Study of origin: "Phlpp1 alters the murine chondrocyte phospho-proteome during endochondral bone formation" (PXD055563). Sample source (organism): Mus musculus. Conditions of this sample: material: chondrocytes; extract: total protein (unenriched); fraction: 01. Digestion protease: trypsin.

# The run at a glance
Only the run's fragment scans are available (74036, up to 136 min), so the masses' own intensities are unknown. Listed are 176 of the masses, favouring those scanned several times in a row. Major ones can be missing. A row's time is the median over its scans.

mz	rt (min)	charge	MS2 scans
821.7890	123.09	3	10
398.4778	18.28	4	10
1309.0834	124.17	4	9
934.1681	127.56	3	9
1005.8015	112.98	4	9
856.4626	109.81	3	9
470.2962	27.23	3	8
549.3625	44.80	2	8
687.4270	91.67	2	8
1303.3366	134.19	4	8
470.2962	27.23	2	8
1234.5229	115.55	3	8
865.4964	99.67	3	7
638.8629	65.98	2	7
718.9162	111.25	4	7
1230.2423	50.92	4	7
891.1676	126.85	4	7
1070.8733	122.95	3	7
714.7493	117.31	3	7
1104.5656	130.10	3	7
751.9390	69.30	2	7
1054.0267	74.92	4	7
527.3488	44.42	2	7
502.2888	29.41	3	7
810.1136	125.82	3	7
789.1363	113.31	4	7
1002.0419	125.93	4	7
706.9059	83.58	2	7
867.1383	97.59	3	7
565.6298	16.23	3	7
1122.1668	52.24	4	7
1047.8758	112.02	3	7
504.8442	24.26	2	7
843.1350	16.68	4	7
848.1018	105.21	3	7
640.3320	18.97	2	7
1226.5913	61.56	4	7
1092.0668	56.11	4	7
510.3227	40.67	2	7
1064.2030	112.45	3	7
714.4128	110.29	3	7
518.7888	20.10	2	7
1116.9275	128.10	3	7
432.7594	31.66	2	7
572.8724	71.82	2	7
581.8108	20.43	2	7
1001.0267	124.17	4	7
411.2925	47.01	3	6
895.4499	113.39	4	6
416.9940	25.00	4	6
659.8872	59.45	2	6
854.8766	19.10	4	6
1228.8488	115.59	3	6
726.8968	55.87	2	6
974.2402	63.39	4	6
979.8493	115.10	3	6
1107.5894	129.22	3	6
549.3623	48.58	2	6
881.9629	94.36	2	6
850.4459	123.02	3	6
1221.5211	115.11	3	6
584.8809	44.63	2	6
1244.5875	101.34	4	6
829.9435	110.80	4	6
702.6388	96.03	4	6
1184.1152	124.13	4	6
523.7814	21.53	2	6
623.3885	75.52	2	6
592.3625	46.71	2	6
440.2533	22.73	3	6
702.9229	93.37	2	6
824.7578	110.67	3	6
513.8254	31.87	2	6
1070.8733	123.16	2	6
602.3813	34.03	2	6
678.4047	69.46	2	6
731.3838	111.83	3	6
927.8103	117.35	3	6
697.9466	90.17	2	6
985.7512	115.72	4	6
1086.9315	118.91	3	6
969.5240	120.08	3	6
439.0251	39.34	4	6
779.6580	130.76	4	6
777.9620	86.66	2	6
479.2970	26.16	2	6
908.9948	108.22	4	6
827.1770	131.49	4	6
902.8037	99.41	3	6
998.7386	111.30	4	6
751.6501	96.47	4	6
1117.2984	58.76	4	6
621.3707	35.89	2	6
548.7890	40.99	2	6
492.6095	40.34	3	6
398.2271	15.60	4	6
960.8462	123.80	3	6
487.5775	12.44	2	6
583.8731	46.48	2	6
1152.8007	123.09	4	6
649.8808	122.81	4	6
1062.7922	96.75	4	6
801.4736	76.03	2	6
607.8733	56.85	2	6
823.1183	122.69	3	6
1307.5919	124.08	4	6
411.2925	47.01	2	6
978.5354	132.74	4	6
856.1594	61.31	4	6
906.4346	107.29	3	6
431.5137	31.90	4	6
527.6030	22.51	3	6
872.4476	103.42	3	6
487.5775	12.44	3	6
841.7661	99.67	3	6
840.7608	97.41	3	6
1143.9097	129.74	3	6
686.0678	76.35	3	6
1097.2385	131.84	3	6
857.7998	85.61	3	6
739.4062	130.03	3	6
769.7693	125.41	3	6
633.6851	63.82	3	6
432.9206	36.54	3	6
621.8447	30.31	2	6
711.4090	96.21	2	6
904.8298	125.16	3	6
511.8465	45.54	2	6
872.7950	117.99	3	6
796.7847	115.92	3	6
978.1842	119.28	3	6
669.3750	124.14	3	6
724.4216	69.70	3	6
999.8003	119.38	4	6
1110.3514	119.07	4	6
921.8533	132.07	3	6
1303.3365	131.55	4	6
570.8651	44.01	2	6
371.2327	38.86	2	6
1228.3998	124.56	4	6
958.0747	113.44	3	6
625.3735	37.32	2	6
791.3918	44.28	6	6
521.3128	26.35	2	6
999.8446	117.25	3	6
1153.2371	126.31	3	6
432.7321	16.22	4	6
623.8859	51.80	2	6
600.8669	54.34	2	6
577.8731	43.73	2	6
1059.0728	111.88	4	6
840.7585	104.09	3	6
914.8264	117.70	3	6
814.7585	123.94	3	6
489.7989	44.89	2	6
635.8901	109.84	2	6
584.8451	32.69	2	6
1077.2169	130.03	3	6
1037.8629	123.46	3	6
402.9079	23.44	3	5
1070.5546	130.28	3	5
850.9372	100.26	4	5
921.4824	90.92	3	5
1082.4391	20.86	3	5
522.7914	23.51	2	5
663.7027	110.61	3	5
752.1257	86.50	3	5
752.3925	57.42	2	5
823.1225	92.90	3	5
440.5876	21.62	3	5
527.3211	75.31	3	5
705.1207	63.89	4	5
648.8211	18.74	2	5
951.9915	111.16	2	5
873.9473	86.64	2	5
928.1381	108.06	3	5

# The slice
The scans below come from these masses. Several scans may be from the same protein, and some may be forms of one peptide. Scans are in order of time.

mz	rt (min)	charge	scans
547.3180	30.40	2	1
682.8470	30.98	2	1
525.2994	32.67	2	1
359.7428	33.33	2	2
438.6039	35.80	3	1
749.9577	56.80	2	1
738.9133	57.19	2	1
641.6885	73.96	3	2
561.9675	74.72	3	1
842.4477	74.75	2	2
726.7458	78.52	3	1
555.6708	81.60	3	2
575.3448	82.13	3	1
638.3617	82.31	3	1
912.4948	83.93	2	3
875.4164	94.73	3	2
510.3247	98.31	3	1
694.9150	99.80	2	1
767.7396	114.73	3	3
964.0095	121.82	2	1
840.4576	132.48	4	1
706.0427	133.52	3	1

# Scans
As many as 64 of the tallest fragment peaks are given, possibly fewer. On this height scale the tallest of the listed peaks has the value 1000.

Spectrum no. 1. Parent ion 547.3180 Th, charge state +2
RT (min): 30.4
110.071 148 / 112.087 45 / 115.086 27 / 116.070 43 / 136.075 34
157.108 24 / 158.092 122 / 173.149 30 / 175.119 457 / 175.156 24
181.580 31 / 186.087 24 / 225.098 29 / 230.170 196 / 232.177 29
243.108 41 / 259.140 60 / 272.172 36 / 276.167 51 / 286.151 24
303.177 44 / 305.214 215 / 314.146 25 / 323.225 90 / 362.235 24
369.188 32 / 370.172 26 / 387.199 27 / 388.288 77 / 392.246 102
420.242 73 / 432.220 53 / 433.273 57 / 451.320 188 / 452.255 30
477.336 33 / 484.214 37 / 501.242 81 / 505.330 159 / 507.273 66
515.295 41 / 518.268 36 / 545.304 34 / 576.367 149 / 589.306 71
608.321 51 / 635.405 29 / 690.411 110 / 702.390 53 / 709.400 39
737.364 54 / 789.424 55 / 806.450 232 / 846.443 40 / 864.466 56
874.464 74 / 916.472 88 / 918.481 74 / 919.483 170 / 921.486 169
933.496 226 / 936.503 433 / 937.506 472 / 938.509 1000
Fragment assignments: immonium R-NH3 (112.087) | y1-H2O (157.108) | y1-NH3 (158.092) | y1 (175.119) | y2-NH3 (259.140) | y2 (276.167) | y5-H2O 2+ (286.151) | whole tag (305.214) | int. ANQ (314.146) | y3-NH3 (387.199) | b1 (392.246) | a2 (477.336) | y4-NH3 (501.242) | b2 (505.330) | y4 (518.268) | b3 (576.367) | y5 (589.306) | b4 (690.411) | y6 (702.390)
Candidate peptides:
  [TMTpro]-SLANQTR: 0.99
Source protein: Palmitoyltransferase ZDHHC5 (Zdhhc5, Q8VDZ4)

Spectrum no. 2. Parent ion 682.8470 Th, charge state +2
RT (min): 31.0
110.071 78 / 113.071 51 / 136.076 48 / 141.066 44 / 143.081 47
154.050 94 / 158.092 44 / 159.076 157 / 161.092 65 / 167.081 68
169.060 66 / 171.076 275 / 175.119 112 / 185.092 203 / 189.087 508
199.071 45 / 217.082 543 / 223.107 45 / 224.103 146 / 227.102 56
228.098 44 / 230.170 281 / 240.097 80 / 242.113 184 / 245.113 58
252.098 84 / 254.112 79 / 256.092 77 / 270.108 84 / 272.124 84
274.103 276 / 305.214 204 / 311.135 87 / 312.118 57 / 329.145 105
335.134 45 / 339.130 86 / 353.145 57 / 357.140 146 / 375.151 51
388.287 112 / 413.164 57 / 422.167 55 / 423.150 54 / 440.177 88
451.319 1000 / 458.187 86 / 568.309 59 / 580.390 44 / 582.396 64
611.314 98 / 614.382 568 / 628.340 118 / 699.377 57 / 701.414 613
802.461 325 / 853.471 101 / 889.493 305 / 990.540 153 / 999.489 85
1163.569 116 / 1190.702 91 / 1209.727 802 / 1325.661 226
Fragment assignments: immonium Y (136.076) | int. GT-H2O (141.066) | int. GT (159.076) | a2 (189.087) | b2-H2O (199.071) | b2 (217.082) | b3-H2O (256.092) | b3 (274.103) | whole tag (305.214) | b4-H2O (357.140) | b4 (375.151) | y1 (451.319) | b5-H2O (458.187) | y2 (614.382) | y3 (701.414) | y4 (802.461) | y5 (889.493) | y6 (990.540)
Candidate peptides:
  SEGTTSTSYK[TMTpro]: 0.99
Source protein: Palmitoyltransferase ZDHHC5 (Zdhhc5, Q8VDZ4)

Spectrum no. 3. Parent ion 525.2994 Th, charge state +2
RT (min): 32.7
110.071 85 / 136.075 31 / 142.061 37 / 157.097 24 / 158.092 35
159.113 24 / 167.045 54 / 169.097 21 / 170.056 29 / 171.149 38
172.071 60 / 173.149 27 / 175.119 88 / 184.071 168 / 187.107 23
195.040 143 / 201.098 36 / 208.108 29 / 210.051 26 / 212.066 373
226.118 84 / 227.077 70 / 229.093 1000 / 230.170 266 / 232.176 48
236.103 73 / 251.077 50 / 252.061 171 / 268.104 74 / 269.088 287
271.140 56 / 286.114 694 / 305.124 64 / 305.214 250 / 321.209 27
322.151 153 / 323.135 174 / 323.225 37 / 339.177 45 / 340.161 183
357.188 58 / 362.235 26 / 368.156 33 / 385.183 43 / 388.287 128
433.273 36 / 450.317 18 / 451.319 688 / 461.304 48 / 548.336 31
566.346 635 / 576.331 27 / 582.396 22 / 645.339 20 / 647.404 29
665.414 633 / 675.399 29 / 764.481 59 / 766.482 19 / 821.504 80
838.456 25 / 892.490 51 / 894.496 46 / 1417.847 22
Fragment assignments: int. GV (157.097) | int. NG (172.071) | a2 (201.098) | b2-NH3 (212.066) | b2 (229.093) | b3-H2O (268.104) | b3-NH3 (269.088) | int. NGV (271.140) | b3 (286.114) | whole tag (305.214) | a4 (357.188) | b4-NH3 (368.156) | b4 (385.183) | y1 (451.319) | y2-H2O (548.336) | y2 (566.346) | y3-H2O (647.404) | y3 (665.414) | y4 (764.481) | y5 (821.504)
Candidate peptides:
  NNGVVDK[TMTpro]: 0.99
Source protein: Bifunctional purine biosynthesis protein ATIC (Atic, Q9CWJ9)

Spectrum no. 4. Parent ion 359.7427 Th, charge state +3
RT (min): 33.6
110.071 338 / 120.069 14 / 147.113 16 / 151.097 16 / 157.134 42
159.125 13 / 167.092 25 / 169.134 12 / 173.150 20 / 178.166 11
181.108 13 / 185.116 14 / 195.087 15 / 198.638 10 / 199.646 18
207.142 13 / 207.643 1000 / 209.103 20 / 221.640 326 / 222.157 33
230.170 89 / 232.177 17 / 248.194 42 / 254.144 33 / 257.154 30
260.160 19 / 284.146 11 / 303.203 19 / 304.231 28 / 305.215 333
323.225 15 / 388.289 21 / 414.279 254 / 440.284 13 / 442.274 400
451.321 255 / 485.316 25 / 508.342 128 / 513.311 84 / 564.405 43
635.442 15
Fragment assignments: no ion series assigned
Candidate peptides: no reliable match

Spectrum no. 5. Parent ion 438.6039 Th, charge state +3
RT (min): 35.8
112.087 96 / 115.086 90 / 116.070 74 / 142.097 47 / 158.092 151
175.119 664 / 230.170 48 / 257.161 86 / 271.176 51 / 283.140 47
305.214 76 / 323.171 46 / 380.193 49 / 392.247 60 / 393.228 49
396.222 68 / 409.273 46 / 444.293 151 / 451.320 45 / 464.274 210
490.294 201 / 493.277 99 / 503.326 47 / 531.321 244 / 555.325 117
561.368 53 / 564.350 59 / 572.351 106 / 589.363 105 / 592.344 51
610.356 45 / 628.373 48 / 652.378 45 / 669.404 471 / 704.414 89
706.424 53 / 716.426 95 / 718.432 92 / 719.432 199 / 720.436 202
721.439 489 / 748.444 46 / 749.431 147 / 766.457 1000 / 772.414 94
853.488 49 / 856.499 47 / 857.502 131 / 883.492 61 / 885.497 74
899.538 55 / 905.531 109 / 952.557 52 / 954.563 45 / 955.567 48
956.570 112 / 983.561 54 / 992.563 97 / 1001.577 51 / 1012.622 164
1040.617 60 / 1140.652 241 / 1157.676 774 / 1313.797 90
Fragment assignments: immonium R-NH3 (112.087) | y1-NH3 (158.092) | y1 (175.119) | y2-NH3 (257.161) | int. PQG (283.140) | whole tag (305.214) | int. PPQ (323.171) | int. PPQG (380.193) | b1 (392.247) | int. PQGL (396.222) | y4 (444.293) | b6 2+ (464.274) | int. PPQGL (493.277) | b2-NH3 (531.321) | y5-NH3 (555.325) | y5 (572.351) | int. PPQGLV (592.344) | b3-NH3 (628.373) | y6-NH3 (652.378) | y6 (669.404) | y7-NH3 (749.431) | y7 (766.457) | b5-NH3 (853.488) | y8-NH3 (905.531) | a7 (1012.622) | b7 (1040.617) | precursor (1313.797)
Candidate peptides:
  [TMTpro]-SRPPQGLVR: 0.99
Source protein: Mannosyl-oligosaccharide glucosidase (Mogs, Q80UM7)

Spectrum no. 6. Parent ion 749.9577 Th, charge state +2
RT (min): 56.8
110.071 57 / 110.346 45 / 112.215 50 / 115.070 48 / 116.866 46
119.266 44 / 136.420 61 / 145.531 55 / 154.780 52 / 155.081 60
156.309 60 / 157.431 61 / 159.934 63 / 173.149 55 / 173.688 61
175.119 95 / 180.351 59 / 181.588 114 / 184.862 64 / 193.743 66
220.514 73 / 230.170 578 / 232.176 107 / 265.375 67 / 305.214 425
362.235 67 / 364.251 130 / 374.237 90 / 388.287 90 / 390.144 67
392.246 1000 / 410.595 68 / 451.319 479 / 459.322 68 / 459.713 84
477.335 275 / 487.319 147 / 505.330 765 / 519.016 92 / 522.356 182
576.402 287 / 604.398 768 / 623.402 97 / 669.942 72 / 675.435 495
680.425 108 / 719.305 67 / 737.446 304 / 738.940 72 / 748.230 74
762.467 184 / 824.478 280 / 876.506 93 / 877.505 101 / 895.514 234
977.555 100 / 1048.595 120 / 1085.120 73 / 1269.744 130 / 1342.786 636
Fragment assignments: whole tag (305.214) | a1 (364.251) | b1 (392.246) | y1 (451.319) | a2 (477.335) | b2-H2O (487.319) | b2 (505.330) | y2 (522.356) | a3 (576.402) | b3 (604.398) | y3 (623.402) | b4 (675.435) | y4 (680.425) | y5 (737.446) | b5 (762.467) | y6 (824.478) | b7 (876.506) | y7-H2O (877.505) | y7 (895.514) | b8 (977.555) | b9 (1048.595)
Candidate peptides:
  [TMTpro]-SLVASGGTAK[TMTpro]: 0.99
Source protein: Bifunctional purine biosynthesis protein ATIC (Atic, Q9CWJ9)

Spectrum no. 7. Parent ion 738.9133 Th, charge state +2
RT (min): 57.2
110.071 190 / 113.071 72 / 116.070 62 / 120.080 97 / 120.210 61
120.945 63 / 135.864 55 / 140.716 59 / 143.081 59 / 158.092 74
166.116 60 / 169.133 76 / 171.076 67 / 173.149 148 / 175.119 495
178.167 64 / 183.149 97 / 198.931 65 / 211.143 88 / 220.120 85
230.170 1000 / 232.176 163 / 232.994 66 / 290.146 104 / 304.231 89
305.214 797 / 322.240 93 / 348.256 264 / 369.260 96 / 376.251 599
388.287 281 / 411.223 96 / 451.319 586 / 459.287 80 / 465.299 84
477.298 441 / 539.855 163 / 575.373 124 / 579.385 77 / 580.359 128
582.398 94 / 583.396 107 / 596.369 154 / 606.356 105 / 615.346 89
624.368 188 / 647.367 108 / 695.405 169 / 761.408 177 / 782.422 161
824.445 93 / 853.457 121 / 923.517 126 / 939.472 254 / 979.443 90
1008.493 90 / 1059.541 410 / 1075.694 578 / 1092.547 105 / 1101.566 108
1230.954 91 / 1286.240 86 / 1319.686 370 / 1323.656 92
Fragment assignments: immonium F (120.080) | whole tag (305.214) | a1 (348.256) | b1 (376.251) | y1 (451.319) | b2-H2O (459.287) | b2 (477.298) | a3 (596.369) | b3-H2O (606.356) | b3 (624.368) | b4 (695.405) | y4 (782.422) | b5 (824.445) | y5 (853.457) | b6 (939.472) | b7-H2O (1008.493) | y7 (1101.566)
Candidate peptides:
  [TMTpro]-ATFAEDSK[TMTpro]: 0.99
Source protein: Endothelin-converting enzyme 1 (Ece1, Q4PZA2)

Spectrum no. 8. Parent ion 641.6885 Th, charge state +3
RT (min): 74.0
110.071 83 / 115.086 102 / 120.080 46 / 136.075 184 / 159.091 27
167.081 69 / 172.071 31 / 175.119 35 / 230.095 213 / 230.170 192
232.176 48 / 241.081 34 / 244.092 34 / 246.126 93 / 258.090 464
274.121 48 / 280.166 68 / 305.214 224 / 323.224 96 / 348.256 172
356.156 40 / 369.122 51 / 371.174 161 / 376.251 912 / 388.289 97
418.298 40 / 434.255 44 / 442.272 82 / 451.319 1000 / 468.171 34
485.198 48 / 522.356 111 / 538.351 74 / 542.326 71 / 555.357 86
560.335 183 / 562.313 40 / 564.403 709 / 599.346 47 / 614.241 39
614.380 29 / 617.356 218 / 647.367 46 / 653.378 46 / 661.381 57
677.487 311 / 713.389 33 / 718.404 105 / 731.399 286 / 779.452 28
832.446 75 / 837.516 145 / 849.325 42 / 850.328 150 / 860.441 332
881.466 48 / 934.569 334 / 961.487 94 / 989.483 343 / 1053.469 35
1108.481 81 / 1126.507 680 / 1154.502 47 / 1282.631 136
Fragment assignments: int. GN (172.071) | int. PC[Carbamidomethyl]-CO (230.095) | int. NE (244.092) | int. C[Carbamidomethyl]L-CO (246.126) | int. PC[Carbamidomethyl] (258.090) | int. C[Carbamidomethyl]L (274.121) | whole tag (305.214) | a1 (348.256) | int. PSGN (356.156) | int. PC[Carbamidomethyl]L (371.174) | b1 (376.251) | y1 (451.319) | int. PSGNE (485.198) | b3-H2O (542.326) | b3 (560.335) | y2 (564.403) | b4-H2O (599.346) | int. PSGNEE (614.241) | b4 (617.356) | y3 (677.487) | b5-H2O (713.389) | b5 (731.399) | a6 (832.446) | y4 (837.516) | b6 (860.441) | y5 (934.569) | a7 (961.487) | b7 (989.483)
Candidate peptides:
  [TMTpro]-APSGNEEPC[Carbamidomethyl]LLK[TMTpro]: 0.99
Source protein: Filamin-C (Flnc, Q8VHX6)

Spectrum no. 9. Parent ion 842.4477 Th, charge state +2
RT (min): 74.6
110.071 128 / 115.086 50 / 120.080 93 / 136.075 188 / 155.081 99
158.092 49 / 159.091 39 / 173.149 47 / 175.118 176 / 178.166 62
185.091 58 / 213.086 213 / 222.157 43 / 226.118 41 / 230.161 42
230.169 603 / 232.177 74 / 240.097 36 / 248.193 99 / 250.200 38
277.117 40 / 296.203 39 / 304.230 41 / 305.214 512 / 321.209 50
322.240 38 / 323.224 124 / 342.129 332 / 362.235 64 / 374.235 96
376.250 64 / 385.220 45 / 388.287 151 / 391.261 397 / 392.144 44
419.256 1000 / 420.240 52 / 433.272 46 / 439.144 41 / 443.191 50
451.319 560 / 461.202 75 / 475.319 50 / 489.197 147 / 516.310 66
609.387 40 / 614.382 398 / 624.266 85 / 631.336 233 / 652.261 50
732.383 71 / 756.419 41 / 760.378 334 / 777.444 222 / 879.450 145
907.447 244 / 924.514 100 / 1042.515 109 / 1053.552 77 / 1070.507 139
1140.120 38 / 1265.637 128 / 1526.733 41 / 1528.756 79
Fragment assignments: immonium F (120.080) | immonium Y (136.075) | int. PD-CO (185.091) | int. PD (213.086) | int. EF (277.117) | whole tag (305.214) | int. PDE (342.129) | a1 (391.261) | int. DEF (392.144) | b1 (419.256) | y1 (451.319) | int. PDEF (489.197) | b2 (516.310) | y2 (614.382) | b3 (631.336) | int. PDEFY (652.261) | a4 (732.383) | b4 (760.378) | y3 (777.444) | a5 (879.450) | b5 (907.447) | y4 (924.514) | a6 (1042.515) | y5 (1053.552) | b6 (1070.507) | y7 (1265.637)
Candidate peptides:
  [TMTpro]-NPDEFYYK[TMTpro]: 0.99
Source protein: Probable U3 small nucleolar RNA-associated protein 11 (Utp11, Q9CZJ1)

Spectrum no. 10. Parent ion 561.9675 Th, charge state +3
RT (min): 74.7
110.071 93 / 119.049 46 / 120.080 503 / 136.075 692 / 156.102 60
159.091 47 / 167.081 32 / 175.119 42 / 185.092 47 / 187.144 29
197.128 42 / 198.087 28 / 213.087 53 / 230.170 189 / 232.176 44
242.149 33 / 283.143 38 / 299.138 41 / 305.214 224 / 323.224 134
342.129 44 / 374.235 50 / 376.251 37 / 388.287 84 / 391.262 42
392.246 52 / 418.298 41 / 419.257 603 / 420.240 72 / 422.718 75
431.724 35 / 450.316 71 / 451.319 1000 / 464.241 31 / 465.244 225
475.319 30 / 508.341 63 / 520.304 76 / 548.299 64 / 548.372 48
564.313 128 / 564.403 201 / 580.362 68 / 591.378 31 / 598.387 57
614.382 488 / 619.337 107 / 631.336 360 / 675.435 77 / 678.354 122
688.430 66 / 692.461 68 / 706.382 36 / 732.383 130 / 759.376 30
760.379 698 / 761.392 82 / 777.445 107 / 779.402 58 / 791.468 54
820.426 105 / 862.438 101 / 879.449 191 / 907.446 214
The same neutral mass as scan 9, in a different charge state and at about the same time. Shared peaks include scan 9's b1, b3, b4, b5, y1, y2 and y3.
Fragment assignments: immonium F (120.080) | immonium Y (136.075) | int. PD-CO (185.092) | int. PD (213.087) | whole tag (305.214) | int. PDE (342.129) | a1 (391.262) | b1 (419.257) | y1 (451.319) | y2 (614.382) | b3 (631.336) | a4 (732.383) | b4 (760.379) | y3 (777.445) | a5 (879.449) | b5 (907.446)
Candidate peptides:
  [TMTpro]-NPDEFYYK[TMTpro]: 0.99
Source protein: Probable U3 small nucleolar RNA-associated protein 11 (Utp11, Q9CZJ1)

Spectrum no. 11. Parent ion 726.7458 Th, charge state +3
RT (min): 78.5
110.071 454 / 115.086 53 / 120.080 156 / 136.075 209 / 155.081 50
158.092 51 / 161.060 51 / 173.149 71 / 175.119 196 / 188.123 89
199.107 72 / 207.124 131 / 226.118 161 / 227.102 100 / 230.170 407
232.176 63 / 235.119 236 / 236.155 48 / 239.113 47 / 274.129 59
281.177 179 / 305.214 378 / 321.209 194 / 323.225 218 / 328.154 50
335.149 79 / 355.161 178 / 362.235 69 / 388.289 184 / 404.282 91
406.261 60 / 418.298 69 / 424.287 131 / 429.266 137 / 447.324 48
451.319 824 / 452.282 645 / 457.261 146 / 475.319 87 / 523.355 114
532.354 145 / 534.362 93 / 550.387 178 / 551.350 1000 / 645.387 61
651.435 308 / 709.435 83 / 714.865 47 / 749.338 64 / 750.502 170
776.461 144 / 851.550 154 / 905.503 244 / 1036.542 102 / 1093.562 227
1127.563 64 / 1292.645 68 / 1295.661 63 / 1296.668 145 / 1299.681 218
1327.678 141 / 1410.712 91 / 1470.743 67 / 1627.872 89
Fragment assignments: immonium H (110.071) | immonium F (120.080) | int. GP (155.081) | int. PH-CO (207.124) | int. PQ (226.118) | int. PH (235.119) | int. HT (239.113) | whole tag (305.214) | int. PQE (355.161) | a1 (424.287) | y1 (451.319) | b1 (452.282) | a2 (523.355) | y2 (550.387) | b2 (551.350) | y3 (651.435) | b10 2+ (714.865) | y4 (750.502) | b4 (776.461) | y5 (851.550) | b5 (905.503) | b6 (1036.542) | b7 (1093.562) | a9 (1299.681) | b9 (1327.678) | b10-H2O (1410.712) | y12 (1627.872)
Candidate peptides:
  [TMTpro]-FVPQEMGPHTVTVK[TMTpro]: 0.99
Source protein: Filamin-C (Flnc, Q8VHX6)

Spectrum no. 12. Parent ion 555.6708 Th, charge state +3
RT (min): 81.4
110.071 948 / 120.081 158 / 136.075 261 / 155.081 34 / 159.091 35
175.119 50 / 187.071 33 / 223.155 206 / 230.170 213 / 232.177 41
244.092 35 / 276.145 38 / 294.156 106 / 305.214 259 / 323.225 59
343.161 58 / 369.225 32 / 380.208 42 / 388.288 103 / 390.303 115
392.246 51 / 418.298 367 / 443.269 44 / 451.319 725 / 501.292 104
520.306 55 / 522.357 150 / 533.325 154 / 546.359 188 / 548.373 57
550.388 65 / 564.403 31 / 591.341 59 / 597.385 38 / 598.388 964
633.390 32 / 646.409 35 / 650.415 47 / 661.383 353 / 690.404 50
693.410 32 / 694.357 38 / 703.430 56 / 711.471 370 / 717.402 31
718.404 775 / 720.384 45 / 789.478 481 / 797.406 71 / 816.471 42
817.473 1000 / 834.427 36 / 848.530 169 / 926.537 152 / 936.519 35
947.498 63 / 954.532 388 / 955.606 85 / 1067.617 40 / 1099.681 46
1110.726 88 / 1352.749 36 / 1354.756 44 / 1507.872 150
Fragment assignments: immonium H (110.071) | immonium F (120.081) | int. QD (244.092) | int. GVH (294.156) | whole tag (305.214) | a1 (390.303) | b1 (418.298) | y1 (451.319) | b2 (546.359) | y2 (598.388) | a3 (633.390) | b3 (661.383) | y3 (711.471) | b4 (718.404) | a5 (789.478) | b5 (817.473) | y4 (848.530) | a6 (926.537) | b6-H2O (936.519) | b6 (954.532) | b7 (1067.617)
Candidate peptides:
  [TMTpro]-LQDGVHIFK[TMTpro]: 0.99
Source protein: Probable U3 small nucleolar RNA-associated protein 11 (Utp11, Q9CZJ1)

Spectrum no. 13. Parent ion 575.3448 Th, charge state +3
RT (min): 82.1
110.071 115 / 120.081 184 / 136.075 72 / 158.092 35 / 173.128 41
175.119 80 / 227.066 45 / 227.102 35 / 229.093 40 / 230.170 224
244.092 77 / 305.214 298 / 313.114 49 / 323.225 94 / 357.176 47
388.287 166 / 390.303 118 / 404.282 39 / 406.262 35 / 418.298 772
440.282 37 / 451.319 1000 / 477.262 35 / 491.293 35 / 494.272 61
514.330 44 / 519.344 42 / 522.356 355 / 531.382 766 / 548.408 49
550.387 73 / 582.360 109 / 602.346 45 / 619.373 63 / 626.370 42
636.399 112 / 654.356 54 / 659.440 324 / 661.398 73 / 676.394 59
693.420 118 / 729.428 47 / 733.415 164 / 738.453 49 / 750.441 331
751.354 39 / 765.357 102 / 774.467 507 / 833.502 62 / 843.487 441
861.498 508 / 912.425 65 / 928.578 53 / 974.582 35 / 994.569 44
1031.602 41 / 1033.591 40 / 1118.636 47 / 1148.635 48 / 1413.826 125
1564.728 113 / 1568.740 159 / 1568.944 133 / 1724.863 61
Fragment assignments: int. GGN (229.093) | int. QD (244.092) | whole tag (305.214) | int. LQD (357.176) | a1 (390.303) | b1 (418.298) | y1 (451.319) | y2 (522.356) | b2 (531.382) | y3-NH3 (619.373) | y3 (636.399) | b3 (659.440) | y4-NH3 (676.394) | y4 (693.420) | y5-NH3 (733.415) | y5 (750.441) | b4 (774.467) | a5 (833.502) | b5-H2O (843.487) | b5 (861.498) | b6 (974.582) | b7 (1031.602)
Candidate peptides:
  [TMTpro]-LLQDSLGGNAK[TMTpro]: 0.99
Source protein: Kinesin-like protein KIF3B (Kif3b, Q61771) (or a close relative)

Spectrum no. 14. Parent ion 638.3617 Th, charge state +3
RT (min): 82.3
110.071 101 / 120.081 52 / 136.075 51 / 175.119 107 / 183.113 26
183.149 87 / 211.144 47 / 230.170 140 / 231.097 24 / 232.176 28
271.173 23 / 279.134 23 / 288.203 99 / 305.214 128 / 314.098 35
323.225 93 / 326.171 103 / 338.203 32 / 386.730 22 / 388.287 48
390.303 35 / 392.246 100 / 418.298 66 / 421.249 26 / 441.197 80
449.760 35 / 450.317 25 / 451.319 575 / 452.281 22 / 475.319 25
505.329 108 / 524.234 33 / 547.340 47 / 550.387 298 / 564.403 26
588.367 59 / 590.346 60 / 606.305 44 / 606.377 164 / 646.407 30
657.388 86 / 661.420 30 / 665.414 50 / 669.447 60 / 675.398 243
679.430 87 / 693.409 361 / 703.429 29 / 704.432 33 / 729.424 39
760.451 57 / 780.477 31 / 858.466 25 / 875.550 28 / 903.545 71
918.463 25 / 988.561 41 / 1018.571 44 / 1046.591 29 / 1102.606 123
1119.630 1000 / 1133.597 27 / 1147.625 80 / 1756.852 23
Fragment assignments: whole tag (305.214) | int. PLD (326.171) | b1 (392.246) | int. PLDD (441.197) | y1 (451.319) | b2 (505.329) | y2 (550.387) | b3-H2O (588.367) | b3 (606.377) | y3-H2O (661.420) | a4 (665.414) | b4-H2O (675.398) | y3 (679.430) | b4 (693.409) | y4 (780.477) | a6 (875.550) | b6 (903.545) | b7 (1018.571) | b8 (1133.597)
Candidate peptides:
  [TMTpro]-SLTSPLDDTEVK[TMTpro]: 0.99
Source protein: Vesicle-associated membrane protein-associated protein B (Vapb, Q9QY76)

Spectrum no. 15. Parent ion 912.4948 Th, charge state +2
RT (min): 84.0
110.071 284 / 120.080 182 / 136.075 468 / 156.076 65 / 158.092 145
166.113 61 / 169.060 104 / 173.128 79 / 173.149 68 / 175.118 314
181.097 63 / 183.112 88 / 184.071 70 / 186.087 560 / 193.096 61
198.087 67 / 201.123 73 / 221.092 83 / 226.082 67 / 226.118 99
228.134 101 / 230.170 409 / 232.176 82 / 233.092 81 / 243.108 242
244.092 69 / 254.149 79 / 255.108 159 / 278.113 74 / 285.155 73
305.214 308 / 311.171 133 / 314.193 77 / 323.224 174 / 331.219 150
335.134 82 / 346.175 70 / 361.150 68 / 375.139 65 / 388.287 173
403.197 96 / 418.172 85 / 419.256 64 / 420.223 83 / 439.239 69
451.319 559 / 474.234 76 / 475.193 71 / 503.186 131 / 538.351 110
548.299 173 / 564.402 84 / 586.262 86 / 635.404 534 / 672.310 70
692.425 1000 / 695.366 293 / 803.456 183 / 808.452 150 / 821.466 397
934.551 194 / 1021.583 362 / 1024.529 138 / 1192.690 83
Fragment assignments: immonium Y (136.075) | a2 (158.092) | b2-NH3 (169.060) | int. LS-CO (173.128) | int. LS-H2O (183.112) | b2 (186.087) | int. GY-CO (193.096) | int. LS (201.123) | int. GY (221.092) | b3-NH3 (226.082) | int. GGL (228.134) | b3 (243.108) | int. GYG (278.113) | int. GGLG (285.155) | whole tag (305.214) | int. GYGG (335.134) | y1 (451.319) | b6-NH3 (503.186) | y2 (538.351) | y3 (635.404) | b8-H2O (672.310) | y4 (692.425) | y5-H2O (803.456) | y5 (821.466) | y6 (934.551) | y7 (1021.583)
Candidate peptides:
  NAGYGGLGLSIEGPSK[TMTpro]: 0.99
Source protein: Filamin-C (Flnc, Q8VHX6)

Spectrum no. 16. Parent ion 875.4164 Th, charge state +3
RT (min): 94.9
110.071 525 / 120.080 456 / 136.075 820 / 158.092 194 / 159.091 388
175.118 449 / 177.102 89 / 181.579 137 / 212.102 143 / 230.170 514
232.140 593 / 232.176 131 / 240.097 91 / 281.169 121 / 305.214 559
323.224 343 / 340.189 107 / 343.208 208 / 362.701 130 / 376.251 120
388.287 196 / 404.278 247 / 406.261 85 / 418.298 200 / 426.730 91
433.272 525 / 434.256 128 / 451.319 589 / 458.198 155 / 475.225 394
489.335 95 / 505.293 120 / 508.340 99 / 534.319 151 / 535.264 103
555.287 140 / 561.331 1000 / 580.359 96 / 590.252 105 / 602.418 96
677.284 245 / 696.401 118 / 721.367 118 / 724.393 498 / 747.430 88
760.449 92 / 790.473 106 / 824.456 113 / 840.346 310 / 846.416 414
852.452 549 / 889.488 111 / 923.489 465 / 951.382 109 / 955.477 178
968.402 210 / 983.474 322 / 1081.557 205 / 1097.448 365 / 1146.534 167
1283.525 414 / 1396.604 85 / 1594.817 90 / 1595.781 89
Fragment assignments: immonium F (120.080) | immonium Y (136.075) | y1-NH3 (158.092) | immonium W (159.091) | y1 (175.118) | y2 (232.140) | whole tag (305.214) | b1 (433.272) | y4-NH3 (458.198) | y4 (475.225) | b2 (561.331) | y5 (590.252) | y6 (677.284) | a3 (696.401) | b3 (724.393) | a4 (824.456) | y7 (840.346) | b4 (852.452) | b5 (923.489) | y8-NH3 (951.382) | y8 (968.402) | b7 (1081.557) | y9 (1097.448) | y10 (1283.525) | y11 (1396.604)
Candidate peptides:
  [TMTpro]-QQYQATGFLWEQYSDQDGR: 0.99
Source protein: Mannosyl-oligosaccharide glucosidase (Mogs, Q80UM7)

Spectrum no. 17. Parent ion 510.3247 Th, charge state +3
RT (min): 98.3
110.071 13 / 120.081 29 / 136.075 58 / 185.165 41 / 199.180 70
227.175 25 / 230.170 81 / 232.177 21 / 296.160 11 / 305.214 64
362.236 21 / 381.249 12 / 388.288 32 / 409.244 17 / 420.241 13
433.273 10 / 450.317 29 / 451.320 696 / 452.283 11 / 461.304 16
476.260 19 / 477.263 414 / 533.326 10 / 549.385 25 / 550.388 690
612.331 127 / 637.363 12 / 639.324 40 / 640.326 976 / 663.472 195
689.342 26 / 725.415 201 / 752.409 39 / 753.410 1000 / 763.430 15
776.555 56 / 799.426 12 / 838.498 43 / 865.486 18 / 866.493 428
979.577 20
Fragment assignments: immonium Y (136.075) | int. IL-CO (199.180) | int. IL (227.175) | whole tag (305.214) | b1 (362.236) | y1 (451.320) | b2 (477.263) | y2 (550.388) | a3 (612.331) | b3 (640.326) | y3 (663.472) | a4 (725.415) | b4 (753.410) | y4 (776.555) | a5 (838.498) | b5 (866.493) | b6 (979.577)
Candidate peptides:
  [TMTpro]-GDYILIVK[TMTpro]: 0.99
Source protein: Filamin-C (Flnc, Q8VHX6)

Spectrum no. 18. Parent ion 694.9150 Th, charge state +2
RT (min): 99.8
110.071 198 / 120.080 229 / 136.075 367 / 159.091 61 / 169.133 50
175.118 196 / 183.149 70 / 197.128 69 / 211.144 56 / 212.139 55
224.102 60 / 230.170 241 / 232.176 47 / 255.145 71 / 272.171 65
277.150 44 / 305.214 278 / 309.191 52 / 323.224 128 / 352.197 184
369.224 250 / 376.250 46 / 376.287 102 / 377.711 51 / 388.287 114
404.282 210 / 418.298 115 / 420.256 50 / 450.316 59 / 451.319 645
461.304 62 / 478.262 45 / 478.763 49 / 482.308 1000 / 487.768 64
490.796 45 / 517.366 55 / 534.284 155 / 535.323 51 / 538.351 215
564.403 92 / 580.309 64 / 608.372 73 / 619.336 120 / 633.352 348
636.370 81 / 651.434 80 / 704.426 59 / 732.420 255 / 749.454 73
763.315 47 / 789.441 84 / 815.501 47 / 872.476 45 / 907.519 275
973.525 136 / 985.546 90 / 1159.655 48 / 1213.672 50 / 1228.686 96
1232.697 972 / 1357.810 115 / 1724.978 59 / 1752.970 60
Fragment assignments: immonium F (120.080) | y1 (175.118) | y2-NH3 (255.145) | y2 (272.171) | whole tag (305.214) | y3-NH3 (352.197) | y3 (369.224) | a1 (376.287) | b1 (404.282) | b2 (461.304) | y4 (482.308) | y5-NH3 (580.309) | b3 (608.372) | b6 (907.519) | y9 (985.546)
Candidate peptides:
  [TMTpro]-VGFALDLPPR: 0.99
Source protein: WW domain-binding protein 11 (Wbp11, Q923D5)
Likely also present: [TMTpro]-NDVVGTTYLYLSK[TMTpro], 3+, precursor 694.40. Ions: y1 (451.319) | b2 (534.284) | y2 (538.351) | b3 (633.352) | y3 (651.434) | b4 (732.420) | b5 (789.441)

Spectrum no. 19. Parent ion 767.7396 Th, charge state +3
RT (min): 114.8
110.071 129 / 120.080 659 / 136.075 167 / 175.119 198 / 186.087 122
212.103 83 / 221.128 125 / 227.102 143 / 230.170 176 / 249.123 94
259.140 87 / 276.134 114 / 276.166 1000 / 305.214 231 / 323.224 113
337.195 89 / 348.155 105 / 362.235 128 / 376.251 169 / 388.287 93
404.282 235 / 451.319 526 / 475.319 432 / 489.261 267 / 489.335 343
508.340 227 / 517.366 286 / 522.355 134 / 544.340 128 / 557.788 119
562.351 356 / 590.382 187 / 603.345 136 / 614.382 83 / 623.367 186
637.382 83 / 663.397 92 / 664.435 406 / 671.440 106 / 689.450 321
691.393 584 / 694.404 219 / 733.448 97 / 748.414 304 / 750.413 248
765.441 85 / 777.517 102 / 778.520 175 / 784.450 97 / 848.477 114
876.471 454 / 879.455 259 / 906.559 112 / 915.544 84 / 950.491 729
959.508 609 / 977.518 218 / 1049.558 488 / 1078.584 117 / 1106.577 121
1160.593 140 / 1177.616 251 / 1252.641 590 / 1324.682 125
Fragment assignments: immonium F (120.080) | y1 (175.119) | int. GQ (186.087) | int. TF-CO (221.128) | int. TF (249.123) | y2-NH3 (259.140) | int. FQ (276.134) | y2 (276.166) | whole tag (305.214) | int. AEF (348.155) | b1 (362.235) | b2 (475.319) | b3-H2O (544.340) | b3 (562.351) | y5 (603.345) | a4 (663.397) | b4 (691.393) | b5 (748.414) | y6 (750.413) | a6 (848.477) | b6 (876.471) | y7 (879.455) | y8 (950.491) | b7-H2O (959.508) | b7 (977.518) | y9 (1049.558) | b8-H2O (1106.577) | y10-NH3 (1160.593) | y10 (1177.616) | b9 (1252.641) | y11 (1324.682)
Candidate peptides:
  [TMTpro]-GLSEGQTFQVAEFIVDTR: 0.99
Source protein: Filamin-C (Flnc, Q8VHX6)
Likely also present: [TMTpro]-VIFLEDDDIAAVADGK[TMTpro], 3+, precursor 767.10. Ions: y1 (451.319) | y2 (508.340) | b2 (517.366) | y3 (623.367) | b3 (664.435) | y4 (694.404) | b4 (777.517) | b5 (906.559)

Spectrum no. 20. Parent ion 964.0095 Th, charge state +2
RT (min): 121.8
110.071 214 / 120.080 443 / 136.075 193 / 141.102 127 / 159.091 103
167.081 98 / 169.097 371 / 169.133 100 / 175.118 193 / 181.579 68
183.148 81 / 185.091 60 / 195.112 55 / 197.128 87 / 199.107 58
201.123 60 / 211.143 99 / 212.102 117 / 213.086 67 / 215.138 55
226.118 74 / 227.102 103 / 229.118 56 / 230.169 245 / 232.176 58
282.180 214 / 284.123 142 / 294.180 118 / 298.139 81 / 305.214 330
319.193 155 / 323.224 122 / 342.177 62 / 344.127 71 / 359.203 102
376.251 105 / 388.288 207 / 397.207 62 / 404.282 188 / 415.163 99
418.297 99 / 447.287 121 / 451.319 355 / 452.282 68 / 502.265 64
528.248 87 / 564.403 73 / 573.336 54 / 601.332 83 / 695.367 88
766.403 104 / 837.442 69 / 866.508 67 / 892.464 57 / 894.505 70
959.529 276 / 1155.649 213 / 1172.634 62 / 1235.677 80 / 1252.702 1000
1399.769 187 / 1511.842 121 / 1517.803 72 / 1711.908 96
Fragment assignments: immonium F (120.080) | y1 (175.118) | int. PAL (282.180) | int. DPA (284.123) | int. PPV (294.180) | y3-NH3 (342.177) | b3 (344.127) | y3 (359.203) | int. DPAL (397.207) | b4 (415.163) | int. PLFSG (502.265) | b5 (528.248) | int. PLFSGV (601.332) | y9 (959.529) | y11 (1155.649) | y12-NH3 (1235.677) | y12 (1252.702) | y13 (1399.769)
Candidate peptides:
  MDPALFPPVPLFSGVPSR: 0.90
Source protein: Mannosyl-oligosaccharide glucosidase (Mogs, Q80UM7)

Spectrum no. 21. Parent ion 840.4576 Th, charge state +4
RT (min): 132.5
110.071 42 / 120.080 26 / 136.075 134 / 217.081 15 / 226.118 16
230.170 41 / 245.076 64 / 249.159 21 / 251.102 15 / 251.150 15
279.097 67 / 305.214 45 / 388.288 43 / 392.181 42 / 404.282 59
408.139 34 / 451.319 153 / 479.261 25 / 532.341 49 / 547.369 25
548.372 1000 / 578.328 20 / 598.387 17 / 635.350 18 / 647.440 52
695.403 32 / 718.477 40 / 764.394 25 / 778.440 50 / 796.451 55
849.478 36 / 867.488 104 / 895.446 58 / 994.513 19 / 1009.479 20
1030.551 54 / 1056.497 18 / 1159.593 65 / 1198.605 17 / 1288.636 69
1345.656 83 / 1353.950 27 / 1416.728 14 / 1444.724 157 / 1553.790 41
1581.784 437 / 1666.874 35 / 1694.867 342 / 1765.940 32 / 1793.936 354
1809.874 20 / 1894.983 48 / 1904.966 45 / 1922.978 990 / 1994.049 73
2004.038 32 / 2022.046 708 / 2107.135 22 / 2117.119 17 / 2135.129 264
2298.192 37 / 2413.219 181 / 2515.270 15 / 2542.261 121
Fragment assignments: immonium H (110.071) | immonium Y (136.075) | int. DE-CO (217.081) | int. DE (245.076) | int. YD-CO (251.102) | int. HL (251.150) | int. YD (279.097) | whole tag (305.214) | int. LYD (392.181) | b1 (404.282) | int. YDE (408.139) | y1 (451.319) | int. HLVE (479.261) | b2 (532.341) | y2 (548.372) | y3 (647.440) | b3 (695.403) | y4 (718.477) | b4-H2O (778.440) | b4 (796.451) | b5-H2O (849.478) | b5 (867.488) | b6 (1030.551) | b7 (1159.593) | b18-NH3 2+ (1198.605) | b8 (1288.636) | b9 (1345.656) | a10 (1416.728) | b10 (1444.724) | a11 (1553.790) | b11 (1581.784) | a12 (1666.874) | b12 (1694.867) | a13 (1765.940) | b13 (1793.936) | a14 (1894.983) | b14-H2O (1904.966) | b14 (1922.978) | a15 (1994.049) | b15-H2O (2004.038) | b15 (2022.046) | a16 (2107.135) | b16-H2O (2117.119) | b16 (2135.129) | b17 (2298.192) | b18 (2413.219) | b19 (2542.261)
Candidate peptides:
  [TMTpro]-VQYTAYEEGVHLVEVLYDEVAVPK[TMTpro]: 0.99
Source protein: Filamin-C (Flnc, Q8VHX6)

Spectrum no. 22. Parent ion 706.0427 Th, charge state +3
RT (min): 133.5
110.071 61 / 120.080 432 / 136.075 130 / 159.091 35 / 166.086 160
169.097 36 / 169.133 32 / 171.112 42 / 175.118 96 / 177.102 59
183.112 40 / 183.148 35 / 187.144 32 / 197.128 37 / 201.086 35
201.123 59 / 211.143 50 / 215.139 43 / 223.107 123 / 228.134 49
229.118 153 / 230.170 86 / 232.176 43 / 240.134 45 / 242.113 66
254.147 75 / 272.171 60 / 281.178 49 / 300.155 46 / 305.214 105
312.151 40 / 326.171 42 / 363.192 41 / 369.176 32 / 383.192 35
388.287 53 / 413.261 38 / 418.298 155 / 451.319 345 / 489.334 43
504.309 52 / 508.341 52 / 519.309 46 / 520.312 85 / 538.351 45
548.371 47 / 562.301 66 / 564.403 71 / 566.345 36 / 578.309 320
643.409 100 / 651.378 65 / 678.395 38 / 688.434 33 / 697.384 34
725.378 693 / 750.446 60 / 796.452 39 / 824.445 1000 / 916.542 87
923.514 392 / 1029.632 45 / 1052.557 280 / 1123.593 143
Fragment assignments: immonium F (120.080) | y1 (166.086) | int. IG (171.112) | int. TL-CO (187.144) | int. TL-H2O (197.128) | int. EA (201.086) | int. VE-CO (201.123) | int. TL (215.139) | y2 (223.107) | int. VE (229.118) | int. VEA (300.155) | whole tag (305.214) | b3 (578.309) | a4 (697.384) | b4 (725.378) | a5 (796.452) | b5 (824.445) | b6 (923.514) | b7 (1052.557) | b8 (1123.593)
Candidate peptides:
  [TMTpro]-SADFVVEAIGTEVGTLGF: 0.90
Source protein: Filamin-C (Flnc, Q8VHX6)

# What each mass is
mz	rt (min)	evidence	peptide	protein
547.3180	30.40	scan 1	[TMTpro]-SLANQTR	Zdhhc5
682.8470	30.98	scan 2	SEGTTSTSYK[TMTpro]	Zdhhc5
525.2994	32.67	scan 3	NNGVVDK[TMTpro]	Atic
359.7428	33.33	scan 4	unknown	-
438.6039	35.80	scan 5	[TMTpro]-SRPPQGLVR	Mogs
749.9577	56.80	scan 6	[TMTpro]-SLVASGGTAK[TMTpro]	Atic
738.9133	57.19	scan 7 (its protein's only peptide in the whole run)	[TMTpro]-ATFAEDSK[TMTpro]	Ece1 (rests on one peptide)
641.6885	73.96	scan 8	[TMTpro]-APSGNEEPC[Carbamidomethyl]LLK[TMTpro]	Flnc
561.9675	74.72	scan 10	[TMTpro]-NPDEFYYK[TMTpro]	Utp11
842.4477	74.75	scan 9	[TMTpro]-NPDEFYYK[TMTpro]	Utp11
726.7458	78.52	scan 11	[TMTpro]-FVPQEMGPHTVTVK[TMTpro]	Flnc
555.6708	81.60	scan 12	[TMTpro]-LQDGVHIFK[TMTpro]	Utp11
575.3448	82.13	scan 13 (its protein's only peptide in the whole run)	[TMTpro]-LLQDSLGGNAK[TMTpro]	Kif3b (or a close relative) (rests on one peptide)
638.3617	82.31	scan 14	[TMTpro]-SLTSPLDDTEVK[TMTpro]	Vapb
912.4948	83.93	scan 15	NAGYGGLGLSIEGPSK[TMTpro]	Flnc
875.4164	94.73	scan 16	[TMTpro]-QQYQATGFLWEQYSDQDGR	Mogs
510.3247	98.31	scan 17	[TMTpro]-GDYILIVK[TMTpro]	Flnc
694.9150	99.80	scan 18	[TMTpro]-VGFALDLPPR	Wbp11
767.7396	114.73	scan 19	[TMTpro]-GLSEGQTFQVAEFIVDTR	Flnc
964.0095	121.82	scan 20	MDPALFPPVPLFSGVPSR	Mogs
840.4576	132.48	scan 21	[TMTpro]-VQYTAYEEGVHLVEVLYDEVAVPK[TMTpro]	Flnc
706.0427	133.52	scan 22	[TMTpro]-SADFVVEAIGTEVGTLGF	Flnc

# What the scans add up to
- Scans 1 and 2: 2 peptides of Palmitoyltransferase ZDHHC5 (Zdhhc5, Q8VDZ4). These scans cover residues 448-464 of its 715 residues.
- Scans 3 and 6: 2 peptides of Bifunctional purine biosynthesis protein ATIC (Atic, Q9CWJ9). These scans cover residues 30-39 and 391-397 of its 592 residues.
- Scans 5, 16 and 20: 3 peptides of Mannosyl-oligosaccharide glucosidase (Mogs, Q80UM7). These scans cover residues 421-438, 663-671 and 794-812 of its 834 residues.
- Scans 8, 11, 15, 17, 19, 21 and 22: 7 peptides of Filamin-C (Flnc, Q8VHX6). These scans cover residues 590-607, 1315-1338, 1984-1995, 2051-2084, 2279-2292 and 2703-2710 of its 2726 residues.
- Scans 9, 10 and 12: 2 peptides of Probable U3 small nucleolar RNA-associated protein 11 (Utp11, Q9CZJ1). These scans cover residues 62-69 and 75-83 of its 253 residues.